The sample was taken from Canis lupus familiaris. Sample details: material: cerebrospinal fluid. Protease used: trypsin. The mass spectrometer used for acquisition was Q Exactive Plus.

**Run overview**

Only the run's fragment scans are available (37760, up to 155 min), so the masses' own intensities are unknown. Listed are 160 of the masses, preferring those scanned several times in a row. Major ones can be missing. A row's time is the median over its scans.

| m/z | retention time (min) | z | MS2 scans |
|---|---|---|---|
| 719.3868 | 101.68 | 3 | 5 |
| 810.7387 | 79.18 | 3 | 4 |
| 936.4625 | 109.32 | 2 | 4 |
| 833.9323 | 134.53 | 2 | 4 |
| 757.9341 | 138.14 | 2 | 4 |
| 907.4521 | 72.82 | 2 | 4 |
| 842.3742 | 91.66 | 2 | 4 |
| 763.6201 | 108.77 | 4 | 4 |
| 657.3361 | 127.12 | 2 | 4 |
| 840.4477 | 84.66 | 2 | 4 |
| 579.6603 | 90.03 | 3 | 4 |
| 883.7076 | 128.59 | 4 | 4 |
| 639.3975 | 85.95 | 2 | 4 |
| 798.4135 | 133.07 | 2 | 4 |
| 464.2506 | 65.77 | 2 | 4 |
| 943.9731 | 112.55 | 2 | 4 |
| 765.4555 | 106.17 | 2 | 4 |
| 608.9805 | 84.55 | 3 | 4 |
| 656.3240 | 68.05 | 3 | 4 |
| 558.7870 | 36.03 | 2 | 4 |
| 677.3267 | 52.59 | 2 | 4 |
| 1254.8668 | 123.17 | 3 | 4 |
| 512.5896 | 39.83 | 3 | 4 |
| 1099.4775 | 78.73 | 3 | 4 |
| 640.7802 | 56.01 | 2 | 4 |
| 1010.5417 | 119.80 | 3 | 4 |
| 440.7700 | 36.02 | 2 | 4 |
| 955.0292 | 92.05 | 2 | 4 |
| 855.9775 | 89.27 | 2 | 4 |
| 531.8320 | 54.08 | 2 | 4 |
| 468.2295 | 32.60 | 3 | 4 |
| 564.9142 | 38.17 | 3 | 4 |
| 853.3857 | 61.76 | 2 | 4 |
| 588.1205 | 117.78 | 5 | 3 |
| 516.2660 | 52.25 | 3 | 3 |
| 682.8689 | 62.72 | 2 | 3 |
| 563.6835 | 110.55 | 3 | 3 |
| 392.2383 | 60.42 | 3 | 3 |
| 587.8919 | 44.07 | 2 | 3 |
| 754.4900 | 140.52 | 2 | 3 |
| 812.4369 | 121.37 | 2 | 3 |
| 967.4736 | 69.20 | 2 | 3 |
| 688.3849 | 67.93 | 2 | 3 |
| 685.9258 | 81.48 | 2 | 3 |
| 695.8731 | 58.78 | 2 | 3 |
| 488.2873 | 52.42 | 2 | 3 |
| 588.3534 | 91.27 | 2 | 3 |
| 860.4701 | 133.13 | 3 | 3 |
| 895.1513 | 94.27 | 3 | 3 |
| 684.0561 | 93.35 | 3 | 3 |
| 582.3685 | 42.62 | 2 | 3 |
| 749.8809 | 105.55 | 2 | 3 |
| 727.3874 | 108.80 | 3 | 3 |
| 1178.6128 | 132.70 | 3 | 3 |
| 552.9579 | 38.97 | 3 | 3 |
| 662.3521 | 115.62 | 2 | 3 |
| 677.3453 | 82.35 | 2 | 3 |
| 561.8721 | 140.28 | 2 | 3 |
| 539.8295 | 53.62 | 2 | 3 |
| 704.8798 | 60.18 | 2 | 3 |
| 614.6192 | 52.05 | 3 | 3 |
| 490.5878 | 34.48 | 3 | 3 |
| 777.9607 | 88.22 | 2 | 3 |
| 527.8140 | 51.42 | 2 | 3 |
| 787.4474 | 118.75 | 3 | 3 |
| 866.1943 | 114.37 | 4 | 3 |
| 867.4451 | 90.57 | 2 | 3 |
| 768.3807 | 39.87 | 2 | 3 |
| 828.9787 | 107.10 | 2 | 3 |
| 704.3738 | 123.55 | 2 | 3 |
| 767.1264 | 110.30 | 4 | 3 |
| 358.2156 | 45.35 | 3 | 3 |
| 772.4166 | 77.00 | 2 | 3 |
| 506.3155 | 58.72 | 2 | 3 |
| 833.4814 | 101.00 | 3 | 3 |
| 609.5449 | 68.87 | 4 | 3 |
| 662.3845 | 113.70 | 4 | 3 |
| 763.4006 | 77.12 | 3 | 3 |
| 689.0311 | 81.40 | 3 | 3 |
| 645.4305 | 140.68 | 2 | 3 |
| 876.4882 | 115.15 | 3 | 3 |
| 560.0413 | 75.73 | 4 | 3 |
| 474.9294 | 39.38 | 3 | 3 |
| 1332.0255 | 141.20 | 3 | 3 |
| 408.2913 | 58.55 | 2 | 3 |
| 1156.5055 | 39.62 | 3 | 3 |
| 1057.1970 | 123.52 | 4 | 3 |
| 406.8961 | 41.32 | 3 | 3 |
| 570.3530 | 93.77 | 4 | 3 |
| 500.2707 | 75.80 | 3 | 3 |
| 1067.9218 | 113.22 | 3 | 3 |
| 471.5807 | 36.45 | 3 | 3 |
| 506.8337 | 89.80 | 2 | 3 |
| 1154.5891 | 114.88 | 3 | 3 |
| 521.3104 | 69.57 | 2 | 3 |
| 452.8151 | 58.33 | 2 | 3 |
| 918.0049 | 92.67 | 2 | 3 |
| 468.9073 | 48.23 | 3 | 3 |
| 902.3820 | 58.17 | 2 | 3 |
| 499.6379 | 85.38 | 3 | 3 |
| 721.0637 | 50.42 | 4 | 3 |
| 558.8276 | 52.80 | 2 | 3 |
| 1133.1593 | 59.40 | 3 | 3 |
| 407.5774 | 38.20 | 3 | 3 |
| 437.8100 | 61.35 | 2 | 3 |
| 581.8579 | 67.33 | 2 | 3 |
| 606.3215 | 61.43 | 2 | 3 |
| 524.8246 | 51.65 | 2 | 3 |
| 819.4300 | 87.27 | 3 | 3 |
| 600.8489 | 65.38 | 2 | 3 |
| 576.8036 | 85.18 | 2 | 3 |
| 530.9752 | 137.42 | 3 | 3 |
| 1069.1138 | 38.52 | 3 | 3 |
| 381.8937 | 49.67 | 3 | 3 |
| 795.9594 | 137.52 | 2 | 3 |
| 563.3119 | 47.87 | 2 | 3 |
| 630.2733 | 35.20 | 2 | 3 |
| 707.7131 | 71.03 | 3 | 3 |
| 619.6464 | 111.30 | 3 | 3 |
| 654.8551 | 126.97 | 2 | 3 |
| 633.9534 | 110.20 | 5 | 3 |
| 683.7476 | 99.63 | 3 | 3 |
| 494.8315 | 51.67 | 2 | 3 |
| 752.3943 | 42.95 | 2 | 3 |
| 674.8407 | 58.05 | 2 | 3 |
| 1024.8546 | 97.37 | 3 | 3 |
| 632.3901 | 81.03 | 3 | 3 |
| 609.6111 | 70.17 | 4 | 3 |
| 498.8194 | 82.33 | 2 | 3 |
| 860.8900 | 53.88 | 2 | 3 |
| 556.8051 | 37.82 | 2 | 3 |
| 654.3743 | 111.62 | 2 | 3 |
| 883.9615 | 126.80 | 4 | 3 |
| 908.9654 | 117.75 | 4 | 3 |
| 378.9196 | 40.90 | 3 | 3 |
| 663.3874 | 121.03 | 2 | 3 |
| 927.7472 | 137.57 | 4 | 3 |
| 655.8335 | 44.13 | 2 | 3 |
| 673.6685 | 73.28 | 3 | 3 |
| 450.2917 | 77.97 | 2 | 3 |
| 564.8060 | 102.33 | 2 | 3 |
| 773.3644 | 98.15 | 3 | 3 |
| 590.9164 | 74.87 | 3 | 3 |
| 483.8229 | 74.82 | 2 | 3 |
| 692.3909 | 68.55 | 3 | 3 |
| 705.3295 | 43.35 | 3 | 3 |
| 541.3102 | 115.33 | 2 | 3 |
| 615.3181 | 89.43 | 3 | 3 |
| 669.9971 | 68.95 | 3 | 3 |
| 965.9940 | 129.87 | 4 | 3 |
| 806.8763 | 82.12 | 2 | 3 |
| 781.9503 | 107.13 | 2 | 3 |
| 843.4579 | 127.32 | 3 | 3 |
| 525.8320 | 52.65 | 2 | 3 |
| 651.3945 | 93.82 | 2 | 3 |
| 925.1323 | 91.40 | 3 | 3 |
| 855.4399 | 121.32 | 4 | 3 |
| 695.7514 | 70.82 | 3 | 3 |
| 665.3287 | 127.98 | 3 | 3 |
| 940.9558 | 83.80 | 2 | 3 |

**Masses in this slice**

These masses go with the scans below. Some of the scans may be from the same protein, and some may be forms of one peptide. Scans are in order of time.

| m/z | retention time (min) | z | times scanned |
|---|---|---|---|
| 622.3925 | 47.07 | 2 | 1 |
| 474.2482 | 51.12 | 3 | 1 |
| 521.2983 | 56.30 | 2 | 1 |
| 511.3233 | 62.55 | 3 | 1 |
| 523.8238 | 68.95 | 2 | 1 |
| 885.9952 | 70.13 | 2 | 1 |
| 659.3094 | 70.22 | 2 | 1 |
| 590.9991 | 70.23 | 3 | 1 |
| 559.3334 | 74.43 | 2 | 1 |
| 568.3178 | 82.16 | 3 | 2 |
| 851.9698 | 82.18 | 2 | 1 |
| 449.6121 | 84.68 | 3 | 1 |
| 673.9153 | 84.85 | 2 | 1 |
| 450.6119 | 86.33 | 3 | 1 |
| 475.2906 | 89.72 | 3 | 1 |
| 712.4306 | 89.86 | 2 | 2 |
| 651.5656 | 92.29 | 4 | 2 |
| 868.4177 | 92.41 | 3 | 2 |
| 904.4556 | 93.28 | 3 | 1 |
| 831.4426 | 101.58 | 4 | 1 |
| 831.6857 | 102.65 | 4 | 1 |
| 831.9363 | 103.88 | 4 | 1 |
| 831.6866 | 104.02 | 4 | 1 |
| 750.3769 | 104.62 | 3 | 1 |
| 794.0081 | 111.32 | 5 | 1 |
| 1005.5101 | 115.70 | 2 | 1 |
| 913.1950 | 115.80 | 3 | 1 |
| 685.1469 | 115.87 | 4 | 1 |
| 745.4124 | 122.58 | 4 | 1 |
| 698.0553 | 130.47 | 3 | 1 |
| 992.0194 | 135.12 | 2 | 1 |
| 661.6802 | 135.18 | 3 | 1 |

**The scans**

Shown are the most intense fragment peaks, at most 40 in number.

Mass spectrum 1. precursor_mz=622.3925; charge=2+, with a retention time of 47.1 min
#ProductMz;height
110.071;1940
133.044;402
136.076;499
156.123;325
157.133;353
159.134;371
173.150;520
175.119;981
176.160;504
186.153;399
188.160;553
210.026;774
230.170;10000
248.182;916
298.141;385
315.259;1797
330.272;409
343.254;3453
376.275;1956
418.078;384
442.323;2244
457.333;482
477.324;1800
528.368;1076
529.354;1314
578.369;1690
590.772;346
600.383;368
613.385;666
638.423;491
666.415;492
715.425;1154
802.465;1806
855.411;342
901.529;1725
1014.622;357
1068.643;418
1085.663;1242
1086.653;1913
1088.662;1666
Candidate: [TMT6plex]-IVSHTTK[TMT6plex] [0.99]
Assigned peaks: whole tag (230.170) | b(1) (343.254) | b(2) (442.323) | y(1) (376.275) | immonium H (110.071) | y(5) (802.465) | y(2) (477.324) | a(1) (315.259) | y(6) (901.529) | y(3) (578.369) | b(3) (529.354) | y(4) (715.425) | precursor-18^2+ (613.385) | b(4) (666.415) | a(4) (638.423)

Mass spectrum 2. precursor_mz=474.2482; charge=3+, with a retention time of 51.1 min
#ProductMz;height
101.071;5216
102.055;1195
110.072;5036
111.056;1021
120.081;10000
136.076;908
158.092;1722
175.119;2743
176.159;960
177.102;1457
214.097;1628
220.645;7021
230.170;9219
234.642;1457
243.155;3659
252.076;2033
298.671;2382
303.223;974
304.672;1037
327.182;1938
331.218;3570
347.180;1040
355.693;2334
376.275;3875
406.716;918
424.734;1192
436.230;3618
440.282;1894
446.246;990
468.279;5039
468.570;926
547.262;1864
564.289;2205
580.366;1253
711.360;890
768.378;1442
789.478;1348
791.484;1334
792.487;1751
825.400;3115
Candidate: [TMT6plex]-THQGGFQGGFR [0.99]
Assigned peaks: immonium F (120.081) | whole tag (230.170) | immonium Q (101.071) | b(2) (468.279) | immonium H (110.072) | y(4) (436.230) | b(1) (331.218) | y(8) (825.400) | y(1) (175.119) | b(3)^2+ (298.671) | b(5)^2+ (355.693) | y(5) (564.289) | b(4)^2+ (327.182) | a(2) (440.282) | y(5)-17 (547.262) | y(1)-17 (158.092) | b(2)^2+ (234.642) | y(7) (768.378) | b(5)-17^2+ (347.180) | a(1) (303.223) | precursor-17^3+ (468.570) | y(6) (711.360)

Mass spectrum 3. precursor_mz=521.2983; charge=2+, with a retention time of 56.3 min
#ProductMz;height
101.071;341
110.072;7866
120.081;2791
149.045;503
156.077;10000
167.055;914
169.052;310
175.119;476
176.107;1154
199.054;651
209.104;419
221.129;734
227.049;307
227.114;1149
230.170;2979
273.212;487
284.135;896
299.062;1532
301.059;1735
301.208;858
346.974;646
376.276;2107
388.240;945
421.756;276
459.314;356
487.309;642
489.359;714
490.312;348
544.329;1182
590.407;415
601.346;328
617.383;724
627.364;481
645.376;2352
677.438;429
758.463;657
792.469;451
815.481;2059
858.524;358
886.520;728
Candidate: [TMT6plex]-ASVGTLGAH [0.99]
Assigned peaks: y(1) (156.077) | immonium H (110.072) | whole tag (230.170) | b(5) (645.376) | b(7) (815.481) | b(4) (544.329) | y(2) (227.114) | b(2) (388.240) | y(3) (284.135) | b(1) (301.208) | b(8) (886.520) | a(5) (617.383) | b(6) (758.463) | b(3) (487.309) | a(1) (273.212) | b(5)-18 (627.364) | y(2)-18 (209.104) | a(8) (858.524) | a(3) (459.314)

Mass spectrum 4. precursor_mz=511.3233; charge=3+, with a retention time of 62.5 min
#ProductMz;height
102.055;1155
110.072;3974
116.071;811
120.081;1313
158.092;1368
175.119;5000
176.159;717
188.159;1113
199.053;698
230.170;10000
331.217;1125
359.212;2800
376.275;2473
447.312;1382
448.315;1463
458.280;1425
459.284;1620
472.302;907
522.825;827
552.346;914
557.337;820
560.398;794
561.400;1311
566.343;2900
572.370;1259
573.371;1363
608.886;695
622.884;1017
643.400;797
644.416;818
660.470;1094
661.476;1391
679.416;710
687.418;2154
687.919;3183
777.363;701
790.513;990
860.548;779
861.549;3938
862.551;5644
Candidate: [TMT6plex]-QK[TMT6plex]VETSILR [0.99]
Assigned peaks: whole tag (230.170) | y(1) (175.119) | b(6)^2+ (566.343) | y(1)-17 (158.092) | immonium E (102.055) | b(7)^2+ (622.884) | b(4)^2+ (472.302) | b(5)^2+ (522.825) | b(6)-18^2+ (557.337)

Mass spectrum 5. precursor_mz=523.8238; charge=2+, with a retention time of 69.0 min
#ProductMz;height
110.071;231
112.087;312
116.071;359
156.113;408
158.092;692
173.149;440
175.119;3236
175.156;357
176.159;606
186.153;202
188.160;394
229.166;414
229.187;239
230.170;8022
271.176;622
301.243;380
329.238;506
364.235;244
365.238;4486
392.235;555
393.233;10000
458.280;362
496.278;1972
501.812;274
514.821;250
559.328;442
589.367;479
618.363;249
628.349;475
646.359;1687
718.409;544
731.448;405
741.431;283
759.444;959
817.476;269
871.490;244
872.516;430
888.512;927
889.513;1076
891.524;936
Candidate: [TMT6plex]-VETSILR [0.99]
Assigned peaks: whole tag (230.170) | y(1) (175.119) | b(4) (646.359) | b(5) (759.444) | y(1)-17 (158.092) | y(2)-17 (271.176) | y(6) (718.409) | b(1) (329.238) | y(5) (589.367) | b(4)-18 (628.349) | b(3) (559.328) | a(5) (731.448) | a(1) (301.243) | b(2) (458.280) | immonium R-17 (112.087) | b(5)-18 (741.431) | precursor-18^2+ (514.821) | a(4) (618.363)

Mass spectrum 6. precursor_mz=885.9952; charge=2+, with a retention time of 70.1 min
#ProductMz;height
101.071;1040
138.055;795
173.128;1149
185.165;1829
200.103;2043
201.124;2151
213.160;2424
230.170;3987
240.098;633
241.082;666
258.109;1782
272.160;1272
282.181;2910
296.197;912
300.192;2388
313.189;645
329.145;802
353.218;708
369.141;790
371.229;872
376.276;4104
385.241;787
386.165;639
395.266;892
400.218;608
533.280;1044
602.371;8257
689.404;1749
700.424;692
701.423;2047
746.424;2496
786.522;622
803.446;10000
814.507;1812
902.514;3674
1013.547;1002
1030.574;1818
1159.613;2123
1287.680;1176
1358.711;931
Candidate: VLSLAQEQVGGSPEK[TMT6plex] [0.99]
Assigned peaks: y(6) (803.446) | y(3) (602.371) | y(1) (376.276) | whole tag (230.170) | y(7) (902.514) | b(3)-18 (282.181) | y(5) (746.424) | b(2) (213.160) | b(3) (300.192) | internal LS (201.124) | y(9) (1159.613) | internal AQ (200.103) | a(2) (185.165) | y(8) (1030.574) | internal QE (258.109) | y(4) (689.404) | internal SLA (272.160) | y(10) (1287.680) | internal LS-28 (173.128) | immonium Q (101.071) | y(8)-17 (1013.547) | y(11) (1358.711) | b(4)-18 (395.266) | internal AQE (329.145) | internal LAQ (313.189) | internal QEQ (386.165) | internal QE-18 (240.098) | internal SLAQ (400.218)

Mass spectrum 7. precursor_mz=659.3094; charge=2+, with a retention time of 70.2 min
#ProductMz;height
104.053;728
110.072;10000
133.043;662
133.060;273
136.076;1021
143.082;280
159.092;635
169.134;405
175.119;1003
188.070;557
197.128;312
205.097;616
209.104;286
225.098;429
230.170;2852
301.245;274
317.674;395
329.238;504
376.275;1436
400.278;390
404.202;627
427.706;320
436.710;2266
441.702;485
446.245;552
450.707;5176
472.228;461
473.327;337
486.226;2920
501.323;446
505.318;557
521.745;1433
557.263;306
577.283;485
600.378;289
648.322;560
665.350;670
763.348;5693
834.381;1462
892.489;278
Candidate: [TMT6plex]-SEMADHAAAW [0.99]
Assigned peaks: immonium H (110.072) | b(5) (763.348) | b(6)^2+ (450.707) | b(7)^2+ (486.226) | whole tag (230.170) | b(8)^2+ (521.745) | immonium M (104.053) | immonium W (159.092) | y(1) (205.097) | b(4) (648.322) | b(2) (446.245) | b(3) (577.283) | b(6)-18^2+ (441.702) | b(9)^2+ (557.263) | internal HA (209.104) | internal AA (143.082)

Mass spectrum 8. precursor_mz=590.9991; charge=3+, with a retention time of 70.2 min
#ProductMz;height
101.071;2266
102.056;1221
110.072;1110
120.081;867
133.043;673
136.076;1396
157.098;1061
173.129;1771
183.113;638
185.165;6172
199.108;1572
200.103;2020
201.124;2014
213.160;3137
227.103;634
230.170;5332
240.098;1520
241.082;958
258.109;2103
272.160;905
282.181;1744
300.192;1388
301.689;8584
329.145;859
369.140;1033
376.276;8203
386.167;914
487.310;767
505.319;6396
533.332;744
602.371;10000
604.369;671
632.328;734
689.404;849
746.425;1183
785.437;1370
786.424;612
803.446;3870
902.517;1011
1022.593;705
Same neutral mass as scan 6, in a different charge state and at about the same time. Recurring here: that scan's b(2), b(3), y(1), y(3), y(4), y(5), y(6) and y(7).
Candidate: VLSLAQEQVGGSPEK[TMT6plex] [0.99]
Assigned peaks: y(3) (602.371) | y(3)^2+ (301.689) | y(1) (376.276) | y(2) (505.319) | a(2) (185.165) | whole tag (230.170) | y(6) (803.446) | b(2) (213.160) | immonium Q (101.071) | internal QE (258.109) | internal AQ (200.103) | internal LS (201.124) | internal LS-28 (173.129) | b(3)-18 (282.181) | internal PE-28 (199.108) | internal QE-18 (240.098) | b(3) (300.192) | y(6)-18 (785.437) | immonium E (102.056) | y(5) (746.425) | internal VG (157.098) | y(7) (902.517) | internal QEQ (386.167) | internal SLA (272.160) | internal AQE (329.145) | y(4) (689.404) | y(2)-18 (487.310) | internal LS-18 (183.113) | internal PE (227.103) | y(6)-17 (786.424)

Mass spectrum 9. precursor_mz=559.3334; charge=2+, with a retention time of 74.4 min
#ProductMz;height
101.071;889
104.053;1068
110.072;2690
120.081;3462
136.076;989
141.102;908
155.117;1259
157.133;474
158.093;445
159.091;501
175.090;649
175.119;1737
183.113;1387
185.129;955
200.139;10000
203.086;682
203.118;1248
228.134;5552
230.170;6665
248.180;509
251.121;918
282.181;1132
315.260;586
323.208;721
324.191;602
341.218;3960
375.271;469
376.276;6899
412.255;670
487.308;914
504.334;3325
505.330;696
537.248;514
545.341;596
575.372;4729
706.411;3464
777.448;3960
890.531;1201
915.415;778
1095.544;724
Candidate: NLLAMAQK[TMT6plex] [0.99]
Assigned peaks: a(2) (200.139) | y(1) (376.276) | whole tag (230.170) | b(2) (228.134) | y(3) (575.372) | b(3) (341.218) | y(5) (777.448) | y(4) (706.411) | y(2) (504.334) | y(6) (890.531) | immonium M (104.053) | internal LA (185.129) | y(2)-17 (487.308) | immonium Q (101.071) | b(3)-18 (323.208) | internal AM (203.086) | b(4) (412.255) | internal AM-28 (175.090) | b(3)-17 (324.191) | internal LA-28 (157.133)

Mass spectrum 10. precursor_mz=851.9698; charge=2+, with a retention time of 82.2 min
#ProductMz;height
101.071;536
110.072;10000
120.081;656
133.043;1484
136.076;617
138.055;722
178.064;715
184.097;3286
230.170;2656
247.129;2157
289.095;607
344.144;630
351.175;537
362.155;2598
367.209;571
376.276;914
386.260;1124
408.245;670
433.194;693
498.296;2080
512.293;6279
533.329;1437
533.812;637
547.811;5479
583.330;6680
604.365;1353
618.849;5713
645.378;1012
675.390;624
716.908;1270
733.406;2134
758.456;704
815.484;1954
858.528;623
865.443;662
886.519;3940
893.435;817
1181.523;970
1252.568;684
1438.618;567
Relative to scan 3, this peptide measures about 661.34 Da heavier. Recurring here: that scan's b(5), b(6), b(7) and b(8).
Candidate: [TMT6plex]-ASVGTLGAHAAAITAY [0.99]
Assigned peaks: immonium H (110.072) | b(11)^2+ (583.330) | b(9)^2+ (512.293) | b(12)^2+ (618.849) | b(10)^2+ (547.811) | b(8) (886.519) | whole tag (230.170) | b(7) (815.484) | b(14)-18^2+ (716.908) | b(5) (645.378) | b(6) (758.456) | b(13)^2+ (675.390) | a(8) (858.528) | immonium Y (136.076) | internal AHAA (351.175)

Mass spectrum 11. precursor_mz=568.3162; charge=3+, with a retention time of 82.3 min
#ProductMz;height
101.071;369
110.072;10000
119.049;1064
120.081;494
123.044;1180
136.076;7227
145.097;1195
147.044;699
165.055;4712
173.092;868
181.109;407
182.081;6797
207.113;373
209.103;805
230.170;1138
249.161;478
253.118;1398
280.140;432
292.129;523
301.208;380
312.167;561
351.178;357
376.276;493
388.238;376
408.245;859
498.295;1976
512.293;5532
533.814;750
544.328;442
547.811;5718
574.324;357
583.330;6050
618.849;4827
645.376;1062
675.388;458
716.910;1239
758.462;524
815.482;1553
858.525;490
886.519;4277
The same neutral mass as scan 10, in a different charge state and at about the same time. The peaks in common include that scan's b(6), b(7), b(8), b(9)^2+, b(10)^2+, b(11)^2+, b(12)^2+ and b(13)^2+.
Candidate: [TMT6plex]-ASVGTLGAHAAAITAY [0.99]
Assigned peaks: immonium H (110.072) | immonium Y (136.076) | y(1) (182.081) | b(11)^2+ (583.330) | b(10)^2+ (547.811) | b(9)^2+ (512.293) | b(12)^2+ (618.849) | b(8) (886.519) | b(7) (815.482) | y(2) (253.118) | b(14)-18^2+ (716.910) | internal TA-28 (145.097) | whole tag (230.170) | b(5) (645.376) | internal TA (173.092) | internal AH (209.103) | b(6) (758.462) | a(8) (858.525) | b(13)^2+ (675.388) | b(4) (544.328) | internal AHA (280.140) | internal AH-28 (181.109) | b(1) (301.208) | b(2) (388.238) | internal AHAA (351.178) | b(11)-18^2+ (574.324)

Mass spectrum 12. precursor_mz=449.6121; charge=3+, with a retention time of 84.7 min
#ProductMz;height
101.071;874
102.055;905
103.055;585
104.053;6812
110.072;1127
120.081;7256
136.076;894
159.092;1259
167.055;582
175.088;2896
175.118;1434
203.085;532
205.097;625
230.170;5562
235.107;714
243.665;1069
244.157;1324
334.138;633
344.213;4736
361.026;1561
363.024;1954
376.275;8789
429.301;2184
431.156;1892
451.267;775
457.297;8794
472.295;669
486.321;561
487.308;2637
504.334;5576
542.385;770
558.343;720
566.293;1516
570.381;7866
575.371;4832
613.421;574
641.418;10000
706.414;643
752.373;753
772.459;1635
Compared with scan 9, the neutral mass is about 229.16 Da heavier. Recurring here: that scan's y(1), y(2), y(3) and y(4). Shifted by that mass: scan 9's b(2) to 457.297, b(3) to 570.381, b(4) to 641.418.
Candidate: [TMT6plex]-NLLAMAQK[TMT6plex] [0.99]
Assigned peaks: b(4) (641.418) | b(2) (457.297) | y(1) (376.275) | b(3) (570.381) | immonium M (104.053) | y(2) (504.334) | whole tag (230.170) | y(3) (575.371) | b(1) (344.213) | internal AM-28 (175.088) | y(2)-17 (487.308) | a(2) (429.301) | b(5) (772.459) | y(2)-17^2+ (244.157) | immonium Q (101.071) | a(3) (542.385) | y(3)-17 (558.343) | y(4) (706.414) | a(4) (613.421) | y(2)-18 (486.321) | internal AM (203.085)

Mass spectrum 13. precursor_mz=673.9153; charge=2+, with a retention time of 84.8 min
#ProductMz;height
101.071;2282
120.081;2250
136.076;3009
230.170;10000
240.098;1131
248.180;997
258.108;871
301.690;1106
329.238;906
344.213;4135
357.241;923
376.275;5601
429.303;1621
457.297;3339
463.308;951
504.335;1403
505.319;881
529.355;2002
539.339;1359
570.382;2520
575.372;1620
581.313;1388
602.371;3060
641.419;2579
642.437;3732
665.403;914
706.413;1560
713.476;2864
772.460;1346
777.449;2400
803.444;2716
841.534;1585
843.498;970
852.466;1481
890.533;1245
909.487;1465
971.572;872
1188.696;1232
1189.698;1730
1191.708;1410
Same neutral mass as scan 12, at another charge and at about the same time. The peaks in common include scan 12's b(2), b(3), b(4), b(5), y(1), y(2), y(3) and y(4).
Candidate: [TMT6plex]-NLLAMAQK[TMT6plex] [0.99]
Assigned peaks: whole tag (230.170) | y(1) (376.275) | b(1) (344.213) | b(2) (457.297) | b(4) (641.419) | b(3) (570.382) | y(5) (777.449) | immonium Q (101.071) | a(2) (429.303) | y(3) (575.372) | y(4) (706.413) | y(2) (504.335) | b(5) (772.460) | y(6) (890.533) | b(6) (843.498) | precursor-17^2+ (665.403)

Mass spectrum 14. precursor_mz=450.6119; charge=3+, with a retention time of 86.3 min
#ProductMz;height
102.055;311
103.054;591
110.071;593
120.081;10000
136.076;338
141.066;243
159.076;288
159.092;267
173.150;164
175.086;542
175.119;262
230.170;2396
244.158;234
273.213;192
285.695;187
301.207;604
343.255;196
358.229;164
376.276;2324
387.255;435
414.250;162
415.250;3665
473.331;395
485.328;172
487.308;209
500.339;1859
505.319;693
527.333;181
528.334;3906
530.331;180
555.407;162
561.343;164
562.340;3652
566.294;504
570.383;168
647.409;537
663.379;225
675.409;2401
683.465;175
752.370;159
Candidate: [TMT6plex]-ANLFLGEK[TMT6plex] [0.99]
Assigned peaks: immonium F (120.081) | b(3) (528.334) | b(2) (415.250) | y(3) (562.340) | b(4) (675.409) | whole tag (230.170) | y(1) (376.276) | a(3) (500.339) | y(2) (505.319) | b(1) (301.207) | a(4) (647.409) | a(2) (387.255) | immonium E (102.055) | y(2)-18^2+ (244.158) | y(2)-18 (487.308) | a(1) (273.213)

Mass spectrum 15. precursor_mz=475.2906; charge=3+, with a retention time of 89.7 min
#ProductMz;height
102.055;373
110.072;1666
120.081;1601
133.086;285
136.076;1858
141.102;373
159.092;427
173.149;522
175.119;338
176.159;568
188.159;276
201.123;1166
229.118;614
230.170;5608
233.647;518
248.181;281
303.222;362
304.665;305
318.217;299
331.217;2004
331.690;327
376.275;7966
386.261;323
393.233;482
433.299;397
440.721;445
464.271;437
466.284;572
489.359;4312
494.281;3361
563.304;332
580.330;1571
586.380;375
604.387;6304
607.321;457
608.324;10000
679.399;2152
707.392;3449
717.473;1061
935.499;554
Candidate: [TMT6plex]-TYNVLDLK[TMT6plex] [0.99]
Assigned peaks: b(3) (608.324) | y(1) (376.275) | y(3) (604.387) | whole tag (230.170) | y(2) (489.359) | b(4) (707.392) | b(2) (494.281) | a(4) (679.399) | b(1) (331.217) | immonium Y (136.076) | a(3) (580.330) | internal LD-28 (201.123) | y(4) (717.473) | internal LD (229.118) | a(2) (466.284) | b(6) (935.499) | y(3)-18 (586.380) | a(1) (303.222)

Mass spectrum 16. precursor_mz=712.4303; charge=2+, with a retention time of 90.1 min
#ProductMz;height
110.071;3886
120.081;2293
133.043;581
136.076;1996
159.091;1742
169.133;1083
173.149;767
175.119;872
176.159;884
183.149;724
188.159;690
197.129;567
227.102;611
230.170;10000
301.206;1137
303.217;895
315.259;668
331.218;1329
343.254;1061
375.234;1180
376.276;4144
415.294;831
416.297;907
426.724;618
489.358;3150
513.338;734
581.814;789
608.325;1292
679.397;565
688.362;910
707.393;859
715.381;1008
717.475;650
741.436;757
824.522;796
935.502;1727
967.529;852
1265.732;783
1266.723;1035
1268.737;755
Same neutral mass as scan 15, at another charge and at about the same time. Shared peaks include scan 15's b(1), b(3), b(4), b(6), y(1), y(2) and y(4).
Candidate: [TMT6plex]-TYNVLDLK[TMT6plex] [0.99]
Assigned peaks: whole tag (230.170) | y(1) (376.276) | y(2) (489.358) | immonium Y (136.076) | b(6) (935.502) | b(1) (331.218) | b(3) (608.325) | b(4) (707.393) | y(4) (717.475) | a(4) (679.397)

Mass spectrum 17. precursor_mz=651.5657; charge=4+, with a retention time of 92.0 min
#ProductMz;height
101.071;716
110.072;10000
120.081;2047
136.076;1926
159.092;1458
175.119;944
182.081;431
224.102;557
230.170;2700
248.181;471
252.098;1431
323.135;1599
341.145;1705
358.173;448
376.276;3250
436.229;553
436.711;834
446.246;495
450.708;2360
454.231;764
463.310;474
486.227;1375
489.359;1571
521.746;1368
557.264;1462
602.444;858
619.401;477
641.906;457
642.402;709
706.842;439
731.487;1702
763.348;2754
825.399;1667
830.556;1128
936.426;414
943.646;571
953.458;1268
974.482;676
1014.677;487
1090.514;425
Relative to scan 2, the neutral mass is about 1182.51 Da heavier. Recurring here: scan 2's y(1), y(4) and y(8).
Candidate: [TMT6plex]-SEMADHAAAWLTHQGGFQGGFR [0.99]
Assigned peaks: immonium H (110.072) | b(5) (763.348) | whole tag (230.170) | b(6)^2+ (450.708) | immonium F (120.081) | y(8) (825.399) | b(9)^2+ (557.264) | immonium W (159.092) | b(7)^2+ (486.227) | b(8)^2+ (521.746) | y(9) (953.458) | y(1) (175.119) | immonium Q (101.071) | y(4) (436.229) | b(2) (446.246) | b(11)^2+ (706.842) | y(10) (1090.514) | y(9)-17 (936.426)

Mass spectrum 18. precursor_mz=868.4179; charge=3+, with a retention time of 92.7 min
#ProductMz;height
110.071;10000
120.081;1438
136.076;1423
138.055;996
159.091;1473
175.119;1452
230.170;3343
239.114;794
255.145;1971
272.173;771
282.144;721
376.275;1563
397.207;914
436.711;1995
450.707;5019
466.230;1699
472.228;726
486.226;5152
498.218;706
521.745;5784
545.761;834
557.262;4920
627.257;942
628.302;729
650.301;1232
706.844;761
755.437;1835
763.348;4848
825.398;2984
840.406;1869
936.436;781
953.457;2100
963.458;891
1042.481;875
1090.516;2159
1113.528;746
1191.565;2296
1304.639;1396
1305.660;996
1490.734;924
The same neutral mass as scan 17, in a different charge state. Shared peaks include scan 17's b(7)^2+, b(8)^2+, b(9)^2+, b(11)^2+, y(1), y(8), y(9) and y(10).
Candidate: [TMT6plex]-SEMADHAAAWLTHQGGFQGGFR [0.99]
Assigned peaks: immonium H (110.071) | b(8)^2+ (521.745) | b(7)^2+ (486.226) | b(6)^2+ (450.707) | b(9)^2+ (557.262) | b(5) (763.348) | whole tag (230.170) | y(8) (825.398) | y(11) (1191.565) | y(10) (1090.516) | y(9) (953.457) | immonium W (159.091) | y(1) (175.119) | immonium F (120.081) | y(12) (1304.639) | b(10)^2+ (650.301) | y(13) (1490.734) | b(8) (1042.481) | y(10)^2+ (545.761) | internal TH (239.114) | y(9)-17 (936.436) | b(11)^2+ (706.844) | b(9) (1113.528)

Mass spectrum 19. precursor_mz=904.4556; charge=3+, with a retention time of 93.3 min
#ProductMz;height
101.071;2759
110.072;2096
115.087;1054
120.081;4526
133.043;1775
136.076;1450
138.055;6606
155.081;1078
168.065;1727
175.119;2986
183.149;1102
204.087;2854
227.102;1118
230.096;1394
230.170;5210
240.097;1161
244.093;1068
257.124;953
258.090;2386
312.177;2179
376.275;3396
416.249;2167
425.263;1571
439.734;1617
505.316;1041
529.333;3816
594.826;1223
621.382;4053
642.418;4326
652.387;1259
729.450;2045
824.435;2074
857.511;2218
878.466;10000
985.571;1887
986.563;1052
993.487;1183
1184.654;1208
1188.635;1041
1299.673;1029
Candidate: [TMT6plex]-WLLSQQQADGSFQDPC[Carbamidomethyl]PVLHR [0.99]
Assigned peaks: y(7) (878.466) | whole tag (230.170) | immonium F (120.081) | b(3) (642.418) | y(5) (621.382) | b(2) (529.333) | y(1) (175.119) | immonium Q (101.071) | internal PC[Carbamidomethyl] (258.090) | b(5) (857.511) | y(2) (312.177) | b(1) (416.249) | immonium H (110.072) | b(4) (729.450) | b(6) (985.571) | immonium C(cam) (133.043) | y(7)^2+ (439.734) | y(3) (425.263) | internal PC[Carbamidomethyl]-28 (230.096) | b(8) (1184.654) | y(8) (993.487) | internal QD (244.093) | internal QQ (257.124)

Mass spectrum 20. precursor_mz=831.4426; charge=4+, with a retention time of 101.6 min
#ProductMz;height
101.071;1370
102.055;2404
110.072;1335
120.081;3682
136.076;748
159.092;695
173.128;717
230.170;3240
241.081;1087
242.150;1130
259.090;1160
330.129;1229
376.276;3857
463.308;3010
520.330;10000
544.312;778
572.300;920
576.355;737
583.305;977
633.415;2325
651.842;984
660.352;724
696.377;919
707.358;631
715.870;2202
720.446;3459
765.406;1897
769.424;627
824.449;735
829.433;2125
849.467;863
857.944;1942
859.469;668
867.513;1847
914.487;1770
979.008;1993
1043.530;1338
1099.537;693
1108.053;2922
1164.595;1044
Candidate: [TMT6plex]-SHELQLNNHQVQGLEEELQFSLGSK[TMT6plex] [0.99]
Assigned peaks: y(3) (520.330) | y(1) (376.276) | immonium F (120.081) | y(5) (720.446) | whole tag (230.170) | y(2) (463.308) | b(17)^2+ (1108.053) | immonium E (102.055) | y(4) (633.415) | b(10)^2+ (715.870) | b(12)^2+ (829.433) | b(15)^2+ (979.008) | b(13)^2+ (857.944) | b(11)^2+ (765.406) | y(6) (867.513) | b(14)^2+ (914.487) | immonium Q (101.071) | b(16)^2+ (1043.530) | immonium H (110.072) | internal LQ (242.150) | b(18)^2+ (1164.595) | b(9)^2+ (651.842) | b(3) (583.305) | b(13)^3+ (572.300) | b(5) (824.449) | b(17)-17^2+ (1099.537) | b(10)-17^2+ (707.358)

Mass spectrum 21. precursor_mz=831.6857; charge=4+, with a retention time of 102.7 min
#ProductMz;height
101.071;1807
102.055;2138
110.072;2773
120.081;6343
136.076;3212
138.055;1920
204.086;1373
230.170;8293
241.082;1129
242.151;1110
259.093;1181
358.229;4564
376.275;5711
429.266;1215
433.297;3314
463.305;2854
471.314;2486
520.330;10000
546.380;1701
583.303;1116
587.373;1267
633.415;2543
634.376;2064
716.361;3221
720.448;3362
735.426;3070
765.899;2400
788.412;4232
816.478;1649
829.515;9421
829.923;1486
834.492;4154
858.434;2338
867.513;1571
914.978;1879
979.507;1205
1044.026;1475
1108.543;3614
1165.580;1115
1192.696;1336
Candidate: [TMT6plex]-SHELQLN[Deamidated]NHQVQGLEEELQFSLGSK[TMT6plex] [0.45] / [TMT6plex]-SHELQLNN[Deamidated]HQVQGLEEELQFSLGSK[TMT6plex] [0.35] / [TMT6plex]-SHELQ[Deamidated]LNNHQVQGLEEELQFSLGSK[TMT6plex] [0.10] / [TMT6plex]-SHELQLNNHQ[Deamidated]VQGLEEELQFSLGSK[TMT6plex] [0.05]
Assigned peaks (top candidate): y(3) (520.330) | whole tag (230.170) | immonium F (120.081) | y(1) (376.275) | b(17)^2+ (1108.543) | y(5) (720.448) | b(10)^2+ (716.361) | y(2) (463.305) | immonium H (110.072) | y(4) (633.415) | b(11)^2+ (765.899) | b(13)^2+ (858.434) | immonium E (102.055) | b(14)^2+ (914.978) | immonium Q (101.071) | y(6) (867.513) | b(12)^2+ (829.923) | b(16)^2+ (1044.026) | b(15)^2+ (979.507) | internal EE (259.093) | internal EE-18 (241.082) | b(3) (583.303) | internal LQ (242.151)

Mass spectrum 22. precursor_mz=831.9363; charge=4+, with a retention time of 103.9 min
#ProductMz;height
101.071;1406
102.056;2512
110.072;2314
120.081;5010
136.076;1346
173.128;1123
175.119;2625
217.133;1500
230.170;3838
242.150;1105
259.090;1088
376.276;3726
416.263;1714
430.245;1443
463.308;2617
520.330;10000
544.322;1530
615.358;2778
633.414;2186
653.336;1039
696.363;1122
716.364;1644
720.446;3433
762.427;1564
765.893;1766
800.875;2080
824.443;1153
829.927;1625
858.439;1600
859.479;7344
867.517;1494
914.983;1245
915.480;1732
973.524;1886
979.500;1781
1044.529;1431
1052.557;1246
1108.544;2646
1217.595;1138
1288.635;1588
Candidate: [TMT6plex]-SHELQLN[Deamidated]NHQVQGLEEELQFSLGSK[TMT6plex] with an M+1 precursor [0.85]
Assigned peaks: y(3) (520.330) | immonium F (120.081) | whole tag (230.170) | y(1) (376.276) | y(5) (720.446) | b(17)^2+ (1108.544) | y(2) (463.308) | immonium E (102.056) | immonium H (110.072) | y(4) (633.414) | b(15)^2+ (979.500) | b(11)^2+ (765.893) | b(14)^2+ isotope (915.480) | b(10)^2+ (716.364) | b(12)^2+ (829.927) | b(13)^2+ (858.439) | y(6) (867.517) | immonium Q (101.071) | b(7) (1052.557) | b(14)^2+ (914.983) | b(5) (824.443) | internal LQ (242.150) | b(15)^3+ (653.336)

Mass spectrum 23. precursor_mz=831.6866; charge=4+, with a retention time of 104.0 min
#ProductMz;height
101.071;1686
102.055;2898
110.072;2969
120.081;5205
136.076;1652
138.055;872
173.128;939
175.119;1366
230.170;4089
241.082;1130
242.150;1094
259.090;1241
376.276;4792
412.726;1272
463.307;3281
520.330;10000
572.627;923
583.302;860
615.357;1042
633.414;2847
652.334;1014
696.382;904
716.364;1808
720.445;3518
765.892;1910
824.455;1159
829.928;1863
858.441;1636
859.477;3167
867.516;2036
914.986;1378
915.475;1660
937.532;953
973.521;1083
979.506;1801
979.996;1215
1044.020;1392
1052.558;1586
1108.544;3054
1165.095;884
Relative to scan 20, the neutral mass is about 0.98 Da heavier. Shared peaks include that scan's b(3), b(5), y(1), y(2), y(3), y(4), y(5) and y(6). Shifted by that mass, divided by the ion's charge: scan 20's b(9)^2+ to 652.334, b(10)^2+ to 716.364, b(11)^2+ to 765.892, b(12)^2+ to 829.928, b(13)^2+ to 858.441.
Candidate: [TMT6plex]-SHELQLN[Deamidated]NHQVQGLEEELQFSLGSK[TMT6plex] [0.90] / [TMT6plex]-SHELQLNN[Deamidated]HQVQGLEEELQFSLGSK[TMT6plex] [0.05]
Assigned peaks (top candidate): y(3) (520.330) | immonium F (120.081) | y(1) (376.276) | whole tag (230.170) | y(5) (720.445) | y(2) (463.307) | b(17)^2+ (1108.544) | immonium H (110.072) | immonium E (102.055) | y(4) (633.414) | y(6) (867.516) | b(11)^2+ (765.892) | b(12)^2+ (829.928) | b(10)^2+ (716.364) | b(15)^2+ (979.506) | immonium Q (101.071) | b(13)^2+ (858.441) | b(7) (1052.558) | b(16)^2+ (1044.020) | b(14)^2+ (914.986) | b(5)^2+ (412.726) | internal EE (259.090) | b(5) (824.455) | internal EE-18 (241.082) | internal LQ (242.150) | b(9)^2+ (652.334) | b(6) (937.532) | b(13)^3+ (572.627) | b(4) (696.382) | b(18)^2+ (1165.095) | b(3) (583.302)

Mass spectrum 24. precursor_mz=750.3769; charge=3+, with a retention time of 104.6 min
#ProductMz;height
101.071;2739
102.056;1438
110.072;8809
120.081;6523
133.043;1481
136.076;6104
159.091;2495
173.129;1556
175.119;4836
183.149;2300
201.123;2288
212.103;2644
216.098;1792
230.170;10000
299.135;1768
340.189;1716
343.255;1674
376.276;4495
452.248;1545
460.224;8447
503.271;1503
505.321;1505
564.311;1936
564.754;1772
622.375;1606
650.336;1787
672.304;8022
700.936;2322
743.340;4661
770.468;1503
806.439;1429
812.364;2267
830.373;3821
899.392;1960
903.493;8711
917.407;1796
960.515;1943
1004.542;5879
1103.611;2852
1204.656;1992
Candidate: [TMT6plex]-DDPDASSQTVTPLELFER [0.99]
Assigned peaks: whole tag (230.170) | y(7) (903.493) | b(2) (460.224) | b(4) (672.304) | immonium F (120.081) | y(8) (1004.542) | y(1) (175.119) | b(5) (743.340) | b(6) (830.373) | y(9) (1103.611) | immonium Q (101.071) | internal TV (201.123) | b(6)-18 (812.364) | y(10) (1204.656) | b(7)-18 (899.392) | y(4) (564.311) | b(7) (917.407) | internal SQ (216.098) | internal PLE (340.189) | internal TV-28 (173.129) | y(7)^2+ (452.248) | immonium E (102.056) | y(6) (806.439)

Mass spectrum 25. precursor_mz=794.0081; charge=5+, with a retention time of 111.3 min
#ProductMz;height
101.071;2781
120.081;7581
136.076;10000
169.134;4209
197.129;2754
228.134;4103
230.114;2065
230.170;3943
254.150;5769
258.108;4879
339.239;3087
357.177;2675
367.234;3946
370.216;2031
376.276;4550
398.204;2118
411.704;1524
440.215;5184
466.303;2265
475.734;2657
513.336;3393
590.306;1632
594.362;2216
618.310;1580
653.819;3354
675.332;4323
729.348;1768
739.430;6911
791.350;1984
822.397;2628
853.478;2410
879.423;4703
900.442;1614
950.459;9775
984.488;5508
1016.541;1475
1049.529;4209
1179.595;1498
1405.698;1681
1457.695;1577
Candidate: [TMT6plex]-EC[Carbamidomethyl]VGFGAVQEVPVGLVQPASAALYDYYNPEHK[TMT6plex] [0.99]
Assigned peaks: immonium Y (136.076) | b(7) (950.459) | immonium F (120.081) | y(4) (739.430) | internal PVG (254.150) | y(15)^2+ (984.488) | internal QE (258.108) | b(6) (879.423) | y(1) (376.276) | b(4) (675.332) | internal VP-28 (169.134) | b(8) (1049.529) | internal VQ (228.134) | internal PVGL (367.234) | whole tag (230.170) | y(2) (513.336) | immonium Q (101.071) | internal VP (197.129) | internal VQE (357.177) | b(5) (822.397) | y(5) (853.478) | internal PVGLV (466.303) | internal PVGLVQ (594.362) | internal PASAA (398.204) | internal ASA (230.114) | y(4)^2+ (370.216) | y(9)^2+ (729.348) | b(11) (1405.698) | y(7)^2+ (590.306) | y(13)^2+ (900.442) | b(3) (618.310) | y(9) (1457.695) | y(7) (1179.595) | y(6) (1016.541)

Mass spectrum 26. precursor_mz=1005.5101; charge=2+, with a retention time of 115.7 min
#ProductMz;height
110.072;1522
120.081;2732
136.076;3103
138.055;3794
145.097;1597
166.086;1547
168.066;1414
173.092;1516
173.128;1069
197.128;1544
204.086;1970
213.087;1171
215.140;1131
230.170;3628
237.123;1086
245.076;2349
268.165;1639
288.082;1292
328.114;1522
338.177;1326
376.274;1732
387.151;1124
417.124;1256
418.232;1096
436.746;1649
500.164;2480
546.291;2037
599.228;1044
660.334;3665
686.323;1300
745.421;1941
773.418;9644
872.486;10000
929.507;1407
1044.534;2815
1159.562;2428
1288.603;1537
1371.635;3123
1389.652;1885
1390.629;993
Candidate: [TMT6plex]-GMQGGLVGDDETVALTAF [0.99]
Assigned peaks: b(7) (872.486) | b(6) (773.418) | b(5) (660.334) | whole tag (230.170) | b(12)-18 (1371.635) | b(9) (1044.534) | immonium F (120.081) | b(10) (1159.562) | internal DE (245.076) | b(3) (546.291) | a(6) (745.421) | b(12) (1389.652) | internal TA-28 (145.097) | y(1) (166.086) | internal LT-18 (197.128) | b(11) (1288.603) | internal TA (173.092) | b(8) (929.507) | internal GDD (288.082) | internal GDDE (417.124) | internal LT (215.140) | internal VGDD (387.151) | b(2) (418.232) | y(2) (237.123)

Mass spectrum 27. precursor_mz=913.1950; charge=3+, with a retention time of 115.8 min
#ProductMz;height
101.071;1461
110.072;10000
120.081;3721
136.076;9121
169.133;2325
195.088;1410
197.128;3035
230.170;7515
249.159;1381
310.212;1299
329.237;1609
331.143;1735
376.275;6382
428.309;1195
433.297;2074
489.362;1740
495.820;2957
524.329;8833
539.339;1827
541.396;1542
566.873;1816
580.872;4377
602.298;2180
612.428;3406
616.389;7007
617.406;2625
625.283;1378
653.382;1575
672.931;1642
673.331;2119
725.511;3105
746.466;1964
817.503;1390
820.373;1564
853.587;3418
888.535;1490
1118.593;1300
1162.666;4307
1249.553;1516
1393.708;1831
Candidate: [TMT6plex]-VVIALQHGLAIFQDDAAEQLK[TMT6plex] [0.99]
Assigned peaks: immonium H (110.072) | b(8)^2+ (524.329) | whole tag (230.170) | b(10)^2+ (616.389) | y(1) (376.275) | b(9)^2+ (580.872) | immonium F (120.081) | b(6) (853.587) | b(4) (612.428) | b(5) (725.511) | b(7)^2+ (495.820) | y(3) (617.406) | y(4) (746.466) | y(10) (1393.708) | y(2) (489.362) | b(11)^2+ (672.931) | b(1) (329.237) | b(3) (541.396) | y(6) (888.535) | immonium Q (101.071) | internal HG (195.088) | y(5) (817.503) | y(8) (1118.593) | b(2) (428.309)

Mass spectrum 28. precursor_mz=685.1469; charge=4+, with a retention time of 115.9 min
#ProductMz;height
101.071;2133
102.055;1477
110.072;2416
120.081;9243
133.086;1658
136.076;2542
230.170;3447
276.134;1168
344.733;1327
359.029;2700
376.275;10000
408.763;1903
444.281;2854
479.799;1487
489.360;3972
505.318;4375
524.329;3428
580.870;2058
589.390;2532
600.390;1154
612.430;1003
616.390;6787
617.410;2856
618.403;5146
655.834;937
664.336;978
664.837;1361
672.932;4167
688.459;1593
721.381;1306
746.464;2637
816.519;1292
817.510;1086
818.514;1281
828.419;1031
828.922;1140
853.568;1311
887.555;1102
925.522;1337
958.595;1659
Same neutral mass as scan 27, at another charge and at about the same time. The peaks in common include that scan's b(6), b(8)^2+, b(9)^2+, b(10)^2+, b(11)^2+, y(1), y(2) and y(4).
Candidate: [TMT6plex]-VVIALQHGLAIFQDDAAEQLK[TMT6plex] [0.99]
Assigned peaks: y(1) (376.275) | immonium F (120.081) | b(10)^2+ (616.390) | b(11)^2+ (672.932) | y(2) (489.360) | whole tag (230.170) | b(8)^2+ (524.329) | y(4) (746.464) | immonium H (110.072) | immonium Q (101.071) | b(9)^2+ (580.870) | immonium E (102.055) | b(15)^2+ (925.522) | b(6) (853.568) | internal FQ (276.134) | y(3)-17 (600.390) | b(4) (612.430)

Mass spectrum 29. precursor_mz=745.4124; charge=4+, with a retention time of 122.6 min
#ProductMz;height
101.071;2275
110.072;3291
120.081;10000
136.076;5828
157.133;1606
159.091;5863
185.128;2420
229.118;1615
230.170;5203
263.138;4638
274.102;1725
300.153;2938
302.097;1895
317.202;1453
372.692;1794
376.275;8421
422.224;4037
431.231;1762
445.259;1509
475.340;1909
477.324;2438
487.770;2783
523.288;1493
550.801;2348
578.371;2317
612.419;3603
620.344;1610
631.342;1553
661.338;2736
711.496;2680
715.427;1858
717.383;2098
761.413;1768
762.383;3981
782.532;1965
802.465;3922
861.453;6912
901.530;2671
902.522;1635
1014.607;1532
Relative to scan 1, this peptide measures about 1734.85 Da heavier. Recurring here: that scan's y(1), y(2), y(3), y(4), y(5) and y(6).
Candidate: [TMT6plex]-STQDTVIALDALSAYWIVSHTTK[TMT6plex] [0.99]
Assigned peaks: y(1) (376.275) | b(6) (861.453) | immonium W (159.091) | immonium Y (136.076) | whole tag (230.170) | b(5) (762.383) | y(5) (802.465) | immonium H (110.072) | internal ALD (300.153) | b(4) (661.338) | y(6) (901.530) | y(2) (477.324) | internal IA (185.128) | y(3) (578.371) | immonium Q (101.071) | y(4) (715.427) | y(11)^2+ (761.413) | internal LD (229.118) | internal IA-28 (157.133) | y(7) (1014.607) | b(1) (317.202)

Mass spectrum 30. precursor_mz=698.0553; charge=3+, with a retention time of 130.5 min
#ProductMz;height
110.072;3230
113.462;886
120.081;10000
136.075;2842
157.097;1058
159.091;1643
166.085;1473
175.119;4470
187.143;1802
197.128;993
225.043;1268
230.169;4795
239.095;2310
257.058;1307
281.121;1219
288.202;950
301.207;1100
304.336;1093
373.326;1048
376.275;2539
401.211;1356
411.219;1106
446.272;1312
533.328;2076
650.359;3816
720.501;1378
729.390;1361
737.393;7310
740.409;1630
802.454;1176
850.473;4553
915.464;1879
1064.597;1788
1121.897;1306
Candidate: VGLSGMAIADITLLSGFSALR [0.99]
Assigned peaks: immonium F (120.081) | y(7) (737.393) | y(8) (850.473) | y(1) (175.119) | y(6) (650.359) | b(10) (915.464) | y(10) (1064.597) | b(8) (729.390) | y(4) (446.272) | b(2) (157.097) | y(2) (288.202)

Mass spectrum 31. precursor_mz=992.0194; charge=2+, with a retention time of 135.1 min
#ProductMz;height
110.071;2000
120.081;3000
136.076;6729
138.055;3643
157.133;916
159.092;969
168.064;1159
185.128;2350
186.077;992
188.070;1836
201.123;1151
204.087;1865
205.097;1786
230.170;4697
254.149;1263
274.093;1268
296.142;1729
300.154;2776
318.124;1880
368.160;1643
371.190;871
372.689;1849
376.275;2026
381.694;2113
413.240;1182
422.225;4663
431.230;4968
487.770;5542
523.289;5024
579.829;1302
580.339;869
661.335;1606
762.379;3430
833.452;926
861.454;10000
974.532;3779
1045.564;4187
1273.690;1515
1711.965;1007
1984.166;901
Compared with scan 29, this peptide measures about 995.60 Da lighter. Recurring here: that scan's b(4), b(5) and b(6).
Candidate: [TMT6plex]-STQDTVIALDALSAYW [0.99]
Assigned peaks: b(6) (861.454) | immonium Y (136.076) | whole tag (230.170) | b(8) (1045.564) | b(7) (974.532) | b(5) (762.379) | internal ALD (300.154) | y(1) (205.097) | y(2) (368.160) | b(4) (661.335) | b(10) (1273.690) | internal IALD (413.240) | immonium W (159.092) | a(6) (833.452) | internal ALDA (371.190)

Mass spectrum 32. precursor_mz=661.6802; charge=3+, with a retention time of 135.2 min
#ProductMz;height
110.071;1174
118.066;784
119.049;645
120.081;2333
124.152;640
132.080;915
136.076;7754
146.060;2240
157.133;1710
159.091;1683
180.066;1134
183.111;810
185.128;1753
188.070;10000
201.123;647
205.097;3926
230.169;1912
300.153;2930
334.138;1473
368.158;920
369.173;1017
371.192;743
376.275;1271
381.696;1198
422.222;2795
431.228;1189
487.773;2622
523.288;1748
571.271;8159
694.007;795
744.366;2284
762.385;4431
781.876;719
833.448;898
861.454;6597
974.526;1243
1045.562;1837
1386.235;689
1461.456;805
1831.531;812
Same neutral mass as scan 31, at another charge and at about the same time. The peaks in common include scan 31's b(5), b(6), b(7), b(8), y(1) and y(2).
Candidate: [TMT6plex]-STQDTVIALDALSAYW [0.90]
Assigned peaks: immonium Y (136.076) | b(6) (861.454) | b(5) (762.385) | y(1) (205.097) | internal ALD (300.153) | b(5)-18 (744.366) | whole tag (230.169) | b(8) (1045.562) | immonium W (159.091) | b(7) (974.526) | y(2) (368.158) | a(6) (833.448) | internal ALDA (371.192)

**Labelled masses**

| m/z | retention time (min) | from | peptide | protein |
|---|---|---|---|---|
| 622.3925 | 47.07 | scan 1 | [TMT6plex]-IVSHTTK[TMT6plex] | C4a anaphylatoxin (A0A8P0PB17) |
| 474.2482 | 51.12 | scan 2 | [TMT6plex]-THQGGFQGGFR | C4a anaphylatoxin (A0A8P0PB17) |
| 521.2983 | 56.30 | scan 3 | [TMT6plex]-ASVGTLGAH | C4a anaphylatoxin (A0A8P0PB17) |
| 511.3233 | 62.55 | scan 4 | [TMT6plex]-QK[TMT6plex]VETSILR | C4a anaphylatoxin (A0A8P0PB17) |
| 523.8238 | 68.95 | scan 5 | [TMT6plex]-VETSILR | C4a anaphylatoxin (A0A8P0PB17) |
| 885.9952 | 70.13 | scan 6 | VLSLAQEQVGGSPEK[TMT6plex] | C4a anaphylatoxin (A0A8P0PB17) |
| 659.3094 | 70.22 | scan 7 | [TMT6plex]-SEMADHAAAW | C4a anaphylatoxin (A0A8P0PB17) |
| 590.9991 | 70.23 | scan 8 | VLSLAQEQVGGSPEK[TMT6plex] | C4a anaphylatoxin (A0A8P0PB17) |
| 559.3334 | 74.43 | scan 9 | NLLAMAQK[TMT6plex] | C4a anaphylatoxin (A0A8P0PB17) |
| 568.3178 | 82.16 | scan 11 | [TMT6plex]-ASVGTLGAHAAAITAY | C4a anaphylatoxin (A0A8P0PB17) |
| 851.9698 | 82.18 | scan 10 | [TMT6plex]-ASVGTLGAHAAAITAY | C4a anaphylatoxin (A0A8P0PB17) |
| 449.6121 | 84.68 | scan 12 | [TMT6plex]-NLLAMAQK[TMT6plex] | C4a anaphylatoxin (A0A8P0PB17) |
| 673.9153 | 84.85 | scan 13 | [TMT6plex]-NLLAMAQK[TMT6plex] | C4a anaphylatoxin (A0A8P0PB17) |
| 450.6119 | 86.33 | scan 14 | [TMT6plex]-ANLFLGEK[TMT6plex] | C4a anaphylatoxin (A0A8P0PB17) |
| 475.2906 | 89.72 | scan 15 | [TMT6plex]-TYNVLDLK[TMT6plex] | C4a anaphylatoxin (A0A8P0PB17) |
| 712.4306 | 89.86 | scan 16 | [TMT6plex]-TYNVLDLK[TMT6plex] | C4a anaphylatoxin (A0A8P0PB17) |
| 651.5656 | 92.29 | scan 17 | [TMT6plex]-SEMADHAAAWLTHQGGFQGGFR | C4a anaphylatoxin (A0A8P0PB17) |
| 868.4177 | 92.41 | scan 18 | [TMT6plex]-SEMADHAAAWLTHQGGFQGGFR | C4a anaphylatoxin (A0A8P0PB17) |
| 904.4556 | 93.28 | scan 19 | [TMT6plex]-WLLSQQQADGSFQDPC[Carbamidomethyl]PVLHR | C4a anaphylatoxin (A0A8P0PB17) |
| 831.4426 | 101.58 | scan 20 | [TMT6plex]-SHELQLNNHQVQGLEEELQFSLGSK[TMT6plex] | C4a anaphylatoxin (A0A8P0PB17) |
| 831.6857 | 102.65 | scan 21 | [TMT6plex]-SHELQLN[Deamidated]NHQVQGLEEELQFSLGSK[TMT6plex] (site uncertain) | C4a anaphylatoxin (A0A8P0PB17) |
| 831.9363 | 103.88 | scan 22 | [TMT6plex]-SHELQLN[Deamidated]NHQVQGLEEELQFSLGSK[TMT6plex] with an M+1 precursor | C4a anaphylatoxin (A0A8P0PB17) |
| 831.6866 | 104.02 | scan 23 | [TMT6plex]-SHELQLN[Deamidated]NHQVQGLEEELQFSLGSK[TMT6plex] (site uncertain) | C4a anaphylatoxin (A0A8P0PB17) |
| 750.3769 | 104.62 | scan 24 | [TMT6plex]-DDPDASSQTVTPLELFER | C4a anaphylatoxin (A0A8P0PB17) |
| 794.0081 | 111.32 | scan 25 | [TMT6plex]-EC[Carbamidomethyl]VGFGAVQEVPVGLVQPASAALYDYYNPEHK[TMT6plex] | C4a anaphylatoxin (A0A8P0PB17) |
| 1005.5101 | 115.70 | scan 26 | [TMT6plex]-GMQGGLVGDDETVALTAF | C4a anaphylatoxin (A0A8P0PB17) |
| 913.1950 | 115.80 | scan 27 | [TMT6plex]-VVIALQHGLAIFQDDAAEQLK[TMT6plex] | C4a anaphylatoxin (A0A8P0PB17) |
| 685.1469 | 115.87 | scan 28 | [TMT6plex]-VVIALQHGLAIFQDDAAEQLK[TMT6plex] | C4a anaphylatoxin (A0A8P0PB17) |
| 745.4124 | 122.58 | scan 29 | [TMT6plex]-STQDTVIALDALSAYWIVSHTTK[TMT6plex] | C4a anaphylatoxin (A0A8P0PB17) |
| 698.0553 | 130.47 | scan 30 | VGLSGMAIADITLLSGFSALR | C4a anaphylatoxin (A0A8P0PB17) |
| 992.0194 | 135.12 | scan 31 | [TMT6plex]-STQDTVIALDALSAYW | C4a anaphylatoxin (A0A8P0PB17) |
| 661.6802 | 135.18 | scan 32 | [TMT6plex]-STQDTVIALDALSAYW | C4a anaphylatoxin (A0A8P0PB17) |

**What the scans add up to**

- Scans 1, 2, 3, 4, 5, 6, 7, 8, 9, 10, 11, 12, 13, 14, 15, 16, 17, 18, 19, 20, 21, 22, 23, 24, 25, 26, 27, 28, 29, 30, 31 and 32: 21 peptides of C4a anaphylatoxin (LOC481722, A0A8P0PB17). These scans cover residues 1239-1253, 1260-1352, 1370-1377, 1433-1477, 1495-1519, 1537-1544, 1583-1600, 1632-1652 and 1688-1719 of its 1898 residues.